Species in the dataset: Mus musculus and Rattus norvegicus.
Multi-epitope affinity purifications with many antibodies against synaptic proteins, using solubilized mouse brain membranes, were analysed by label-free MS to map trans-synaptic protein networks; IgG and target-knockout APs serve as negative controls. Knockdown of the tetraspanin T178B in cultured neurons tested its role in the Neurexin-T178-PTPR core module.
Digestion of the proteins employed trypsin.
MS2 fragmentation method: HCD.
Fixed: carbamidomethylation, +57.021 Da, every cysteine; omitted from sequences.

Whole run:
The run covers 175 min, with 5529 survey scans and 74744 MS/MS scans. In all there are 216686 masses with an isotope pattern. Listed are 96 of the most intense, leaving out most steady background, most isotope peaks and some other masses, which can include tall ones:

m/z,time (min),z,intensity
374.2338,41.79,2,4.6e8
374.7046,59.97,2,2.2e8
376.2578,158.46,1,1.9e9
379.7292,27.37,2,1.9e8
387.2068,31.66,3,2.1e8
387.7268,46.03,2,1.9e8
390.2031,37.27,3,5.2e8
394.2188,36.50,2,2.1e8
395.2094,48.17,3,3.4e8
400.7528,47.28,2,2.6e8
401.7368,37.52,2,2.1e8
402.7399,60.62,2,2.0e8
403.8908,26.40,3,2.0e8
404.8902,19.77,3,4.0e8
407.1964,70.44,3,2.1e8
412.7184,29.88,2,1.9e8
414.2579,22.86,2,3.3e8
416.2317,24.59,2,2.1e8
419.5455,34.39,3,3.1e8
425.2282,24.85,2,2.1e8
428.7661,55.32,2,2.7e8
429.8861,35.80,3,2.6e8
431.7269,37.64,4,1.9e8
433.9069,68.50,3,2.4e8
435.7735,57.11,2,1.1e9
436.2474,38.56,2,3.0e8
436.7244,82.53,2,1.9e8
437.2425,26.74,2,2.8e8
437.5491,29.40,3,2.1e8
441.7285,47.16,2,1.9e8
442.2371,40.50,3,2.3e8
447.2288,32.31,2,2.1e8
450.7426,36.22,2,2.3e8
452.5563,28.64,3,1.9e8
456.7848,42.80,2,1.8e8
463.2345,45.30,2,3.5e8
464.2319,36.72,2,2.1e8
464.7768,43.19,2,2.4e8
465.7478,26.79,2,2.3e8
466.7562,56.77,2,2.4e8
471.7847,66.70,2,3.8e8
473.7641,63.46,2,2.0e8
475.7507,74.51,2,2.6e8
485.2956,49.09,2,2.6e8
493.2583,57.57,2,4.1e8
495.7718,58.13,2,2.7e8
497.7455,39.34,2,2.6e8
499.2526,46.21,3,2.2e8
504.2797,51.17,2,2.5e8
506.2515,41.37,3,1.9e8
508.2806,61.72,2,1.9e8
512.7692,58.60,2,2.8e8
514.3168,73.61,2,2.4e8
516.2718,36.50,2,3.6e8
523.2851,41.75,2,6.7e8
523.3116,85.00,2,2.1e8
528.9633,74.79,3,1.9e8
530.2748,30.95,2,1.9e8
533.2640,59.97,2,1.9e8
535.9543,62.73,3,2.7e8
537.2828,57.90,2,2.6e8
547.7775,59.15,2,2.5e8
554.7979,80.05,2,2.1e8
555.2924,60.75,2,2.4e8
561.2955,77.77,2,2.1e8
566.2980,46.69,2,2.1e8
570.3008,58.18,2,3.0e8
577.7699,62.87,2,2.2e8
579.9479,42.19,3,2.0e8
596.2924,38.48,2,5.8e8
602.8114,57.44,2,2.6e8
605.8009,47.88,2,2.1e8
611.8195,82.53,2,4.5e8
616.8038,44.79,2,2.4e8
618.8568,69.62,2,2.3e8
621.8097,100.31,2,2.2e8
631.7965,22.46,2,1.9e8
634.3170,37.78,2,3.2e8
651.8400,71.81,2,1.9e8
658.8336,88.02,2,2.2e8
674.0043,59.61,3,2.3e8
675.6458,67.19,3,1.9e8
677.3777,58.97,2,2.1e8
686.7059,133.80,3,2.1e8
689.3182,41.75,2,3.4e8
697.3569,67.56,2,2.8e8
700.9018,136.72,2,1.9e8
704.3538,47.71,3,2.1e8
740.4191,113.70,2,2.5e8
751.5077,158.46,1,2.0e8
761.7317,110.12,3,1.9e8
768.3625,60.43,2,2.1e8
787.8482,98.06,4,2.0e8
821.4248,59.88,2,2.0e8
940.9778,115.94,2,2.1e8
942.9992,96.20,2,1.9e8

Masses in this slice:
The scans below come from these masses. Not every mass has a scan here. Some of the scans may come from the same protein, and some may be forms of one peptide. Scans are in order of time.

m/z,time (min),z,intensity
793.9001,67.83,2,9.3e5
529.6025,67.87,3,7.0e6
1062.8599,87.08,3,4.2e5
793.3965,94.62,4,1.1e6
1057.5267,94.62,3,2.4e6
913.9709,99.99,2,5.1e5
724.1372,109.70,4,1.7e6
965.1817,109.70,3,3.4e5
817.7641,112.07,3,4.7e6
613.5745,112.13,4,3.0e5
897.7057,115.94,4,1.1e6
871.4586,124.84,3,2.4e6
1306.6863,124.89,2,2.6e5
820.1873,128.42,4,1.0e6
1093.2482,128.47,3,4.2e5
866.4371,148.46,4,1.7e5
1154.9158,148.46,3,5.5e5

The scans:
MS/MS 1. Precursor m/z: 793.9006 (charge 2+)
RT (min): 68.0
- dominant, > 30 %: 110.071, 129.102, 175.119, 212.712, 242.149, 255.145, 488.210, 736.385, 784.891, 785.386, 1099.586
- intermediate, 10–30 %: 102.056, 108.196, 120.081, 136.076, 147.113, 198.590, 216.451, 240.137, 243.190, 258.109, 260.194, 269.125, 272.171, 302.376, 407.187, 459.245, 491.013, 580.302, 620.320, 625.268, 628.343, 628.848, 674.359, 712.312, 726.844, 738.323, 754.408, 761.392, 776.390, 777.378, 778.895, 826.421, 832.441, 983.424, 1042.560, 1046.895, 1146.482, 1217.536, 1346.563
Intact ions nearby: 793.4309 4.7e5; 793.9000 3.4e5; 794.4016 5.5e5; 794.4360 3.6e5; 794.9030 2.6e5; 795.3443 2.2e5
Putative peptide: DSERGPLASPAFSPR (confidence 99%)
From: SH3 and multiple ankyrin repeat domains protein 3 (Shank3, Q4ACU6)
Labelled peaks: 175.12 is y1; 272.17 is y2; 674.36 is y6; 761.39 is y7; 832.44 is y8; 1042.56 is y10; 1099.59 is y11; 628.34 is y12^2; 736.39 is y14^2; 488.21 is b4; 255.15 is y2-17; 784.89 is parent-18^2; 785.39 is parent-17^2; 102.06 is immonium E; 120.08 is immonium F; 628.85 is y12^2 13C

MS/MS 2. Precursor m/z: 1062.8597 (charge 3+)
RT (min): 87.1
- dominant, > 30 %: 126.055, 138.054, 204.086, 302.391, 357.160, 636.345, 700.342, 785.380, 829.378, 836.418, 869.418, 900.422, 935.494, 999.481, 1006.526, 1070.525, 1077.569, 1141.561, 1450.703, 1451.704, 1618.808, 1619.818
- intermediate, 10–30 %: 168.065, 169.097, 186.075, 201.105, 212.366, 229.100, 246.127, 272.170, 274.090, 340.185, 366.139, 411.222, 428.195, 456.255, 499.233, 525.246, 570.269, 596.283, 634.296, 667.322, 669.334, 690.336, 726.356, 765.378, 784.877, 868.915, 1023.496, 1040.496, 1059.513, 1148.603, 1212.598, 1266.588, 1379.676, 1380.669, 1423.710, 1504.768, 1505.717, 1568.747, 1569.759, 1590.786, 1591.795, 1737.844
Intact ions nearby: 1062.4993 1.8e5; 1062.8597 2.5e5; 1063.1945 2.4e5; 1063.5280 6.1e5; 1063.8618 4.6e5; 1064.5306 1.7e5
Putative peptide: LGAEEERPGTPELAPAPMQAAAVAEPM(ox)PSPR (confidence 99%)
From: SH3 and multiple ankyrin repeat domains protein 3 (Shank3, Q4ACU6)
Labelled peaks: 272.17 is y2; 456.26 is y4; 700.34 is y6; 829.38 is y7; 900.42 is y8; 999.48 is y9; 1070.53 is y10; 1141.56 is y11; 1212.60 is y12; 1568.75 is y15; 784.88 is y15^2; 868.92 is y17^2; 785.38 is b7; 1040.50 is b10; 1266.59 is b12; 1379.68 is b13; 690.34 is b13^2; 1450.70 is b14; 1618.81 is b16; 1023.50 is b20^2; 636.35 is y6-64; 836.42 is y8-64; 935.49 is y9-64; 1006.53 is y10-64; 1077.57 is y11-64; 1148.60 is y12-64; 1504.77 is y15-64; 765.38 is b15-18^2; 1590.79 is a16; 169.10 is internal AP; 201.11 is internal PM-28; 229.10 is internal PM; 340.19 is internal PEL; 357.16 is internal PMQ; 411.22 is internal PELA; 428.20 is internal APMQ; 499.23 is internal PMQAA; 525.25 is internal PAPMQ; 570.27 is internal PMQAAA; 596.28 is internal PAPMQA; 1380.67 is b13 13C; 1451.70 is b14 13C; 1569.76 is y15 13C; 1591.80 is a16 13C; 1619.82 is b16 13C

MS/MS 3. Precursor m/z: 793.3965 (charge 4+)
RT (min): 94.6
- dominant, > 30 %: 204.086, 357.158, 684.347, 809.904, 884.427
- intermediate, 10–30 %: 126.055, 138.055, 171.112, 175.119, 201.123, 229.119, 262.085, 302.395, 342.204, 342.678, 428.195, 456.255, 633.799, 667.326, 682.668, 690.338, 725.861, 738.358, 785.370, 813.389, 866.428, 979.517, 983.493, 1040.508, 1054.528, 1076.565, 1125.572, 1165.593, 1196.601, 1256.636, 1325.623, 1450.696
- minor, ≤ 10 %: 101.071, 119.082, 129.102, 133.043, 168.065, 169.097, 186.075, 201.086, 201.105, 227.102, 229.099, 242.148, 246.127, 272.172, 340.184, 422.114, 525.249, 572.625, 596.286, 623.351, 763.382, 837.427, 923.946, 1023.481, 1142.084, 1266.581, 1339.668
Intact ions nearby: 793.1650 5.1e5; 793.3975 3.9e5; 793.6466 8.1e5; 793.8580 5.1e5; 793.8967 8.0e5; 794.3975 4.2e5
Relative to scan 2, the neutral mass is about 16.00 Da lighter. The peaks in common include that scan's b7, b10, b12, b13^2, b14, b20^2, y2 and y4. Moved by the same mass: scan 2's y6 to 684.35, y7 to 813.39, y8 to 884.43, y9 to 983.49, y10 to 1054.53.
Putative peptide: LGAEEERPGTPELAPAPMQAAAVAEPMPSPR (confidence 99%)
From: SH3 and multiple ankyrin repeat domains protein 3 (Shank3, Q4ACU6)
Labelled peaks: 175.12 is y1; 272.17 is y2; 456.26 is y4; 684.35 is y6; 342.68 is y6^2; 813.39 is y7; 884.43 is y8; 983.49 is y9; 1054.53 is y10; 1125.57 is y11; 1196.60 is y12; 171.11 is b2; 242.15 is b3; 785.37 is b7; 1040.51 is b10; 1266.58 is b12; 633.80 is b12^2; 690.34 is b13^2; 1450.70 is b14; 725.86 is b14^2; 809.90 is b16^2; 923.95 is b18^2; 1023.48 is b20^2; 667.33 is y6-17; 866.43 is y8-18; 169.10 is internal AP; 201.09 is internal AE; 201.11 is internal PM-28; 227.10 is internal PE; 229.10 is internal PM; 340.18 is internal PEL; 357.16 is internal PMQ; 428.20 is internal APMQ; 525.25 is internal PAPMQ; 596.29 is internal PAPMQA; 101.07 is immonium Q

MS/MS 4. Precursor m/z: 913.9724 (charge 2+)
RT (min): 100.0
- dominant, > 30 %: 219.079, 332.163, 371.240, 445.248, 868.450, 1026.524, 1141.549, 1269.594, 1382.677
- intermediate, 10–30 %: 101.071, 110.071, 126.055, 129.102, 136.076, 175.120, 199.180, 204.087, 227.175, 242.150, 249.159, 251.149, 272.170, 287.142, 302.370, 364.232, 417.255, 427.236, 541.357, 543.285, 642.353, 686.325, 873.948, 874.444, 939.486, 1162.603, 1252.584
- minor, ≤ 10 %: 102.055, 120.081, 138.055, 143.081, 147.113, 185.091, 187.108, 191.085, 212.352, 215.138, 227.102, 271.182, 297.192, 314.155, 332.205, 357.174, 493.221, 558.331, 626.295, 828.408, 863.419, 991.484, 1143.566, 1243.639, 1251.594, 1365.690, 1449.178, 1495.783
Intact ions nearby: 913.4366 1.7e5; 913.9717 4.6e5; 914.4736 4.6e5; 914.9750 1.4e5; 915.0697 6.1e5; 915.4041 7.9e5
Putative peptide: SMIILQDSAPEVGDVPR (confidence 99%)
From: SH3 and multiple ankyrin repeat domains protein 3 (Shank3, Q4ACU6)
Labelled peaks: 175.12 is y1; 272.17 is y2; 371.24 is y3; 543.29 is y5; 642.35 is y6; 868.45 is y8; 939.49 is y9; 1026.52 is y10; 1141.55 is y11; 1269.59 is y12; 1382.68 is y13; 1495.78 is y14; 219.08 is b2; 332.16 is b3; 445.25 is b4; 558.33 is b5; 1251.59 is y12-18; 1252.58 is y12-17; 626.30 is y12-18^2; 314.16 is b3-18; 427.24 is b4-18; 191.09 is a2; 417.26 is a4; 199.18 is internal II-28; 227.10 is internal PE; 227.18 is internal II; 242.15 is internal LQ; 357.17 is internal LQD; 101.07 is immonium Q; 102.06 is immonium E

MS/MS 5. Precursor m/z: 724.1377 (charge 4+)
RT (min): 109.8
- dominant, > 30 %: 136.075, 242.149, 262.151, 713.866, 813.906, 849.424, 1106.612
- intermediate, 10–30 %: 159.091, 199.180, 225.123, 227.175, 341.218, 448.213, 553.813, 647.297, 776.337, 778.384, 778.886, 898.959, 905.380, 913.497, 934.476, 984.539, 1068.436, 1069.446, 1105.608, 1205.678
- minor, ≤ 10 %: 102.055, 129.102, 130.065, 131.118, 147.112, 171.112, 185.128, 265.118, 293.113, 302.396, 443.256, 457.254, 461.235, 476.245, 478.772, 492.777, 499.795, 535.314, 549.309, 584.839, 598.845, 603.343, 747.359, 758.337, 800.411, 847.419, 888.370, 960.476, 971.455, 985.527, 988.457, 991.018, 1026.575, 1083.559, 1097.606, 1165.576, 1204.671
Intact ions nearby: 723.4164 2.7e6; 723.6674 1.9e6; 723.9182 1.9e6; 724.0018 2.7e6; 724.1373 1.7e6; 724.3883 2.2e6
Putative peptide: KGEKLDEILAVAAEPTLRPDIADADSR (confidence 90%)
From: SH3 and multiple ankyrin repeat domains protein 3 (Shank3, Q4ACU6)
Labelled peaks: 262.15 is y2; 448.21 is y4; 747.36 is y7; 713.87 is y13^2; 476.25 is y13^3; 778.38 is y14^2; 813.91 is y15^2; 849.42 is y16^2; 898.96 is y17^2; 934.48 is y18^2; 991.02 is y19^2; 443.26 is b4; 800.41 is b7; 913.50 is b8; 457.25 is b8^2; 1026.58 is b9; 1097.61 is b10; 549.31 is b10^2; 598.85 is b11^2; 102.06 is immonium E; 778.89 is y14^2 13C
Likely interfering peptide: IQVPEETYLILK (2+), giving 147.11 is y1; 242.15 is b2; 341.22 is b3; 960.48 is b8; 1105.61 is y9; 1204.67 is y10

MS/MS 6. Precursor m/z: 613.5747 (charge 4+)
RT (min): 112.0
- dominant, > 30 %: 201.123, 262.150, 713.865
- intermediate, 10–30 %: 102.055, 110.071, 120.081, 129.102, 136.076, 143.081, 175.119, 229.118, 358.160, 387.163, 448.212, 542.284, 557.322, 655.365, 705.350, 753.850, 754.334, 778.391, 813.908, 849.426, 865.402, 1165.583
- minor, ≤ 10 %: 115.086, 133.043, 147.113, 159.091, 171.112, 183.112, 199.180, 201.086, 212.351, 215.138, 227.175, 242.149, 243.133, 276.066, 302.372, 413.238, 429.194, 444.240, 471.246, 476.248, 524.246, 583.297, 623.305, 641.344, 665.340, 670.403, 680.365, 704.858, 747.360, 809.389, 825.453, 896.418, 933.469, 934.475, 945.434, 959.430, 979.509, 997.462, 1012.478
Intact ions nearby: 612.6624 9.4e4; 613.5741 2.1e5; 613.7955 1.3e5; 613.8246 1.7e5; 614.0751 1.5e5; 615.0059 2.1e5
Relative to scan 5, the neutral mass is about 442.25 Da lighter. Recurring here: scan 5's y4, y7, y13^2, y13^3, y14^2, y15^2, y16^2 and y18^2. Shifted by that mass: scan 5's b7 to 358.16 (b3 here), b8 to 471.25 (b4 here), b10 to 655.37 (b6 here).
Putative peptide: LDEILAVAAEPTLRPDIADADSR (confidence 99%)
From: SH3 and multiple ankyrin repeat domains protein 3 (Shank3, Q4ACU6)
Labelled peaks: 175.12 is y1; 262.15 is y2; 448.21 is y4; 747.36 is y7; 959.43 is y9; 665.34 is y12^2; 713.87 is y13^2; 476.25 is y13^3; 778.39 is y14^2; 813.91 is y15^2; 849.43 is y16^2; 934.48 is y18^2; 229.12 is b2; 358.16 is b3; 471.25 is b4; 655.37 is b6; 704.86 is y13-18^2; 705.35 is y13-17^2; 201.12 is a2; 115.09 is internal AA-28; 143.08 is internal AA; 171.11 is internal AV; 199.18 is internal IL-28; 201.09 is internal AE; 215.14 is internal TL; 227.18 is internal IL; 242.15 is internal AVA; 243.13 is internal EI; 680.37 is internal PTLRPD; 102.06 is immonium E

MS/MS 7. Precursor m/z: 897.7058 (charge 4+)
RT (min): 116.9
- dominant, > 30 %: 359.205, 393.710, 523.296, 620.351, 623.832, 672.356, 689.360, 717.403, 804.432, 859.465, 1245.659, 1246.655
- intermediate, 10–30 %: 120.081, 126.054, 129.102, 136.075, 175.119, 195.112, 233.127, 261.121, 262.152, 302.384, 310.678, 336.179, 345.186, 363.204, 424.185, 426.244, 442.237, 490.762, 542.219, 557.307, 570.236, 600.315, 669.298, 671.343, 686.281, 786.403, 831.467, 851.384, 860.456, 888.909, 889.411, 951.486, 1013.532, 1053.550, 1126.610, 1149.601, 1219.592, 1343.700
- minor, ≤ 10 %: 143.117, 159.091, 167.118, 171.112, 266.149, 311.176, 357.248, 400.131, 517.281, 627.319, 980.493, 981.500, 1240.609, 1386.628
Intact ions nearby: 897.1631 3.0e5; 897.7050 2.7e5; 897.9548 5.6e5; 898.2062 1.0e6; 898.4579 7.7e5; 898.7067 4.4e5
Putative peptide: GIPPPPQTAPPPPPAPYYFDSGPPPTFSPPPPPGR (confidence 90%)
From: SH3 and multiple ankyrin repeat domains protein 3 (Shank3, Q4ACU6)
Labelled peaks: 175.12 is y1; 426.24 is y4; 523.30 is y5; 262.15 is y5^2; 620.35 is y6; 310.68 is y6^2; 717.40 is y7; 359.21 is y7^2; 804.43 is y8; 1149.60 is y11; 1246.66 is y12; 623.83 is y12^2; 1343.70 is y13; 672.36 is y13^2; 1219.59 is y23^2; 171.11 is b2; 859.47 is b9; 311.18 is y3-18; 143.12 is a2; 831.47 is a9; 167.12 is internal PP-28; 195.11 is internal PP; 233.13 is internal PY-28; 261.12 is internal PY; 266.15 is internal APP; 363.20 is internal APPP; 424.19 is internal PYY; 517.28 is internal PPPPQ; 557.31 is internal PPPPPA; 627.32 is internal PPPTFS; 686.28 is internal PYYFD; 120.08 is immonium F; 136.08 is immonium Y; 860.46 is b9 13C

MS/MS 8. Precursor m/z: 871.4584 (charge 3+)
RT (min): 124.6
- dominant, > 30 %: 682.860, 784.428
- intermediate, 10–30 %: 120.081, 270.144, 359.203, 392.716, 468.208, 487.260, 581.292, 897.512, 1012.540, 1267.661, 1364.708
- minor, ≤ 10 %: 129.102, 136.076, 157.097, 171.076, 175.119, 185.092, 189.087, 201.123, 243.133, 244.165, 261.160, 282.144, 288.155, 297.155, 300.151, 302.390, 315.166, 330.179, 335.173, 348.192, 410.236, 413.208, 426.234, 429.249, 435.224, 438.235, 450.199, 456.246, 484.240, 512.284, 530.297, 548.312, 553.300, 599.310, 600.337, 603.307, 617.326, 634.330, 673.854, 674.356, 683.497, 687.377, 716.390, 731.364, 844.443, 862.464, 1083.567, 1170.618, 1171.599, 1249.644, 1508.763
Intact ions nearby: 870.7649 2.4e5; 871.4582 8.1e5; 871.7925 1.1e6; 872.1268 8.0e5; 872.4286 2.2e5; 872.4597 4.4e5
Putative peptide: STVFLSVGAIEGSPPSADLPSLQPSR (confidence 99%)
From: SH3 and multiple ankyrin repeat domains protein 3 (Shank3, Q4ACU6)
Labelled peaks: 175.12 is y1; 359.20 is y3; 487.26 is y4; 687.38 is y6; 784.43 is y7; 392.72 is y7^2; 897.51 is y8; 1012.54 is y9; 1083.57 is y10; 1170.62 is y11; 1267.66 is y12; 634.33 is y12^2; 1364.71 is y13; 682.86 is y13^2; 1508.76 is y15; 189.09 is b2; 288.16 is b3; 435.22 is b4; 548.31 is b5; 862.46 is b9; 1249.64 is y12-18; 673.85 is y13-18^2; 171.08 is b2-18; 270.14 is b3-18; 530.30 is b5-18; 617.33 is b6-18; 716.39 is b7-18; 129.10 is internal VG-28; 157.10 is internal VG; 185.09 is internal SP; 201.12 is internal TV; 243.13 is internal IE; 261.16 is internal FL; 282.14 is internal SPP; 300.15 is internal IEG; 315.17 is internal SVGA; 330.18 is internal TVF-18; 348.19 is internal TVF; 413.21 is internal DLPS; 426.23 is internal PSLQ; 468.21 is internal PPSAD; 484.24 is internal PSADL; 581.29 is internal PPSADL; 120.08 is immonium F; 674.36 is y13-18^2 13C

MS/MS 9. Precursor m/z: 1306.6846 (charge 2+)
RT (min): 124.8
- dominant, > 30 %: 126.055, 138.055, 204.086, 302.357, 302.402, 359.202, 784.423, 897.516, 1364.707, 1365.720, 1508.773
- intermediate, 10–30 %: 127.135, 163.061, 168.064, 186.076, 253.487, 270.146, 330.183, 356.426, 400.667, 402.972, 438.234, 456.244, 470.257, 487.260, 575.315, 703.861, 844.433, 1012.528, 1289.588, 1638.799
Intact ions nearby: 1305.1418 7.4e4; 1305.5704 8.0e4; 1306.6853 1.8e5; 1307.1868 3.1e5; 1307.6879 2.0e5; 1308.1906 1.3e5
Same neutral mass as scan 8, in a different charge state and at about the same time. Recurring here: that scan's y3, y4, y7, y8, y9, y13 and y15.
Putative peptide: STVFLSVGAIEGSPPSADLPSLQPSR (confidence 90%)
From: SH3 and multiple ankyrin repeat domains protein 3 (Shank3, Q4ACU6)
Labelled peaks: 359.20 is y3; 487.26 is y4; 784.42 is y7; 897.52 is y8; 1012.53 is y9; 1364.71 is y13; 1508.77 is y15; 270.15 is b3-18; 844.43 is b9-18; 1365.72 is y13 13C

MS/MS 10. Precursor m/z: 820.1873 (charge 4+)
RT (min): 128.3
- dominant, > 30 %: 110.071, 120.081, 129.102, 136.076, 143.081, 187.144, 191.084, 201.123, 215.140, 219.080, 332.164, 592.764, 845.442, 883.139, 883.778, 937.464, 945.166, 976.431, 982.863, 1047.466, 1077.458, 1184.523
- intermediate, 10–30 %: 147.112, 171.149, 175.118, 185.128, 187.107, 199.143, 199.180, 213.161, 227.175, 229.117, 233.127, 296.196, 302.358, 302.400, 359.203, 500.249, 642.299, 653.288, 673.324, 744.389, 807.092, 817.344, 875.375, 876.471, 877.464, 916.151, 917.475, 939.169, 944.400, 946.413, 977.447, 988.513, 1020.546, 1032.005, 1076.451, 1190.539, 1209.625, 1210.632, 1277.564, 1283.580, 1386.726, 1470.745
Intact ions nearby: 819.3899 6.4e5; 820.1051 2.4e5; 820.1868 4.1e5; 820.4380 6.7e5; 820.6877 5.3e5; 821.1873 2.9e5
Putative peptide: SMILSVLDTSLQRPAGLIVVHATSN(deam)GQEPSR (confidence 95%)
From: SH3 and multiple ankyrin repeat domains protein 3 (Shank3, Q4ACU6)
Labelled peaks: 175.12 is y1; 359.20 is y3; 673.32 is y6; 875.38 is y8; 976.43 is y9; 1047.47 is y10; 1184.52 is y11; 592.76 is y11^2; 1283.58 is y12; 642.30 is y12^2; 917.48 is y18^2; 744.39 is y21^3; 807.09 is y23^3; 845.44 is y24^3; 883.14 is y25^3; 916.15 is y26^3; 945.17 is y27^3; 982.86 is y28^3; 1020.55 is y29^3; 219.08 is b2; 332.16 is b3; 1386.73 is b27-18^2; 191.08 is a2; 171.15 is internal VV-28; 187.11 is internal SV; 199.14 is internal VV; 199.18 is internal IL-28; 201.12 is internal LS; 213.16 is internal VL; 227.18 is internal IL; 229.12 is internal LD; 110.07 is immonium H; 977.45 is y9 13C

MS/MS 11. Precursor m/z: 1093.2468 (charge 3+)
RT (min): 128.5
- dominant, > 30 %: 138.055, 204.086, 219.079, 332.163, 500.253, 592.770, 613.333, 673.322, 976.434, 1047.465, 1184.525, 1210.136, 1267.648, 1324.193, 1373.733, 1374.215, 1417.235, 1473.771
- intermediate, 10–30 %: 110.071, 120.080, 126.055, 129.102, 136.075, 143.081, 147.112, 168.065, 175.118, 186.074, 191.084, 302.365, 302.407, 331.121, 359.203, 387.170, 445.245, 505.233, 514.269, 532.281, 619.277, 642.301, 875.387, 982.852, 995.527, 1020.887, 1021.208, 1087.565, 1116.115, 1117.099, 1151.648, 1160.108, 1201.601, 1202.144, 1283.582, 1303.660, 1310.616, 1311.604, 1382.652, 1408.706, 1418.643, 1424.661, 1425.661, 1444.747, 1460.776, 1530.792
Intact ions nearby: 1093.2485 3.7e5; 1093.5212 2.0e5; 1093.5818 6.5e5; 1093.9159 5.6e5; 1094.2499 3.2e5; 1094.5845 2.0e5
The same neutral mass as scan 10, in a different charge state and at about the same time. The peaks in common include scan 10's y8, y9, y10, y11, y11^2, y12, y12^2 and y28^3.
Putative peptide: SMILSVLDTSLQRPAGLIVVHATSN(deam)GQEPSR (confidence 98%)
From: SH3 and multiple ankyrin repeat domains protein 3 (Shank3, Q4ACU6)
Labelled peaks: 175.12 is y1; 359.20 is y3; 673.32 is y6; 875.39 is y8; 976.43 is y9; 1047.47 is y10; 1184.53 is y11; 592.77 is y11^2; 1283.58 is y12; 642.30 is y12^2; 1382.65 is y13; 995.53 is y19^2; 1210.14 is y23^2; 1267.65 is y24^2; 1324.19 is y25^2; 1373.73 is y26^2; 1417.24 is y27^2; 1473.77 is y28^2; 982.85 is y28^3; 219.08 is b2; 332.16 is b3; 445.25 is b4; 532.28 is b5; 1116.12 is b21^2; 1151.65 is b22^2; 1201.60 is y23-17^2; 1408.71 is y27-17^2; 514.27 is b5-18; 613.33 is b6-18; 191.08 is a2; 1087.57 is parent-17^3; 110.07 is immonium H; 1374.22 is y26^2 13C

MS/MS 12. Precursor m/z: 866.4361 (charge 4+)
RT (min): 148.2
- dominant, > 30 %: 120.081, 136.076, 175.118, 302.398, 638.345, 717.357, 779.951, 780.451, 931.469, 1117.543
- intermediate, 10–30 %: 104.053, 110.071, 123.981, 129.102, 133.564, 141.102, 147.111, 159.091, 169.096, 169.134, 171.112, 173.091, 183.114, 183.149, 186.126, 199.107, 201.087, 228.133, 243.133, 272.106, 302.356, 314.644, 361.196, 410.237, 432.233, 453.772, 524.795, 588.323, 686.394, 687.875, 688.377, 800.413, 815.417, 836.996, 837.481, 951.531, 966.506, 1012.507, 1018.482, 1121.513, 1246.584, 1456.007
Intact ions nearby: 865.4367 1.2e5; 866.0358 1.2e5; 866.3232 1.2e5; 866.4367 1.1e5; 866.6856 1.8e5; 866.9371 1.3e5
Putative peptide: AETPIEEFTPTPAFPALQYLESVDVEGVAWR (confidence 90%)
From: SH3 and multiple ankyrin repeat domains protein 3 (Shank3, Q4ACU6)
Labelled peaks: 175.12 is y1; 361.20 is y2; 432.23 is y3; 588.32 is y5; 717.36 is y6; 931.47 is y8; 1117.54 is y10; 1246.58 is y11; 966.51 is y17^2; 201.09 is b2; 1018.48 is b9; 1012.51 is y9-18; 173.09 is a2; 141.10 is internal PA-28; 169.10 is internal PA; 171.11 is internal VA; 199.11 is internal TP; 228.13 is internal GVA; 243.13 is internal IE; 410.24 is internal PALQ; 686.39 is internal PALQYL; 120.08 is immonium F; 136.08 is immonium Y; 159.09 is immonium W

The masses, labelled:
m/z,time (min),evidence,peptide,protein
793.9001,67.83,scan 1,DSERGPLASPAFSPR,Shank3
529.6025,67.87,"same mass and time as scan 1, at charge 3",DSERGPLASPAFSPR,Shank3
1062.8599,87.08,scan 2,LGAEEERPGTPELAPAPMQAAAVAEPM(ox)PSPR,Shank3
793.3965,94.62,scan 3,LGAEEERPGTPELAPAPMQAAAVAEPMPSPR,Shank3
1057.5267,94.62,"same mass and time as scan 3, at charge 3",LGAEEERPGTPELAPAPMQAAAVAEPMPSPR,Shank3
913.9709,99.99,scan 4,SMIILQDSAPEVGDVPR,Shank3
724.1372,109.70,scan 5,KGEKLDEILAVAAEPTLRPDIADADSR,Shank3
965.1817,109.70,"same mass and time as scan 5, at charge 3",KGEKLDEILAVAAEPTLRPDIADADSR,Shank3
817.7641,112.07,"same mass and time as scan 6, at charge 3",LDEILAVAAEPTLRPDIADADSR,Shank3
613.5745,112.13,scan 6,LDEILAVAAEPTLRPDIADADSR,Shank3
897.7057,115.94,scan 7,GIPPPPQTAPPPPPAPYYFDSGPPPTFSPPPPPGR,Shank3
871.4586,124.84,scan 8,STVFLSVGAIEGSPPSADLPSLQPSR,Shank3
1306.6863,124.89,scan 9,STVFLSVGAIEGSPPSADLPSLQPSR,Shank3
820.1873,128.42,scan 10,SMILSVLDTSLQRPAGLIVVHATSN(deam)GQEPSR,Shank3
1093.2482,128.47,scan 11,SMILSVLDTSLQRPAGLIVVHATSN(deam)GQEPSR,Shank3
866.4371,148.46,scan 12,AETPIEEFTPTPAFPALQYLESVDVEGVAWR,Shank3
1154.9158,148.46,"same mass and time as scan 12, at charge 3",AETPIEEFTPTPAFPALQYLESVDVEGVAWR,Shank3

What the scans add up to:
- Scans 1, 2, 3, 4, 5, 6, 7, 8, 9, 10, 11 and 12: 9 peptides of SH3 and multiple ankyrin repeat domains protein 3 (Shank3, Q4ACU6). These scans cover residues 590-620, 709-735, 811-845, 890-906, 1027-1052, 1151-1165 and 1194-1255 of its 1730 residues.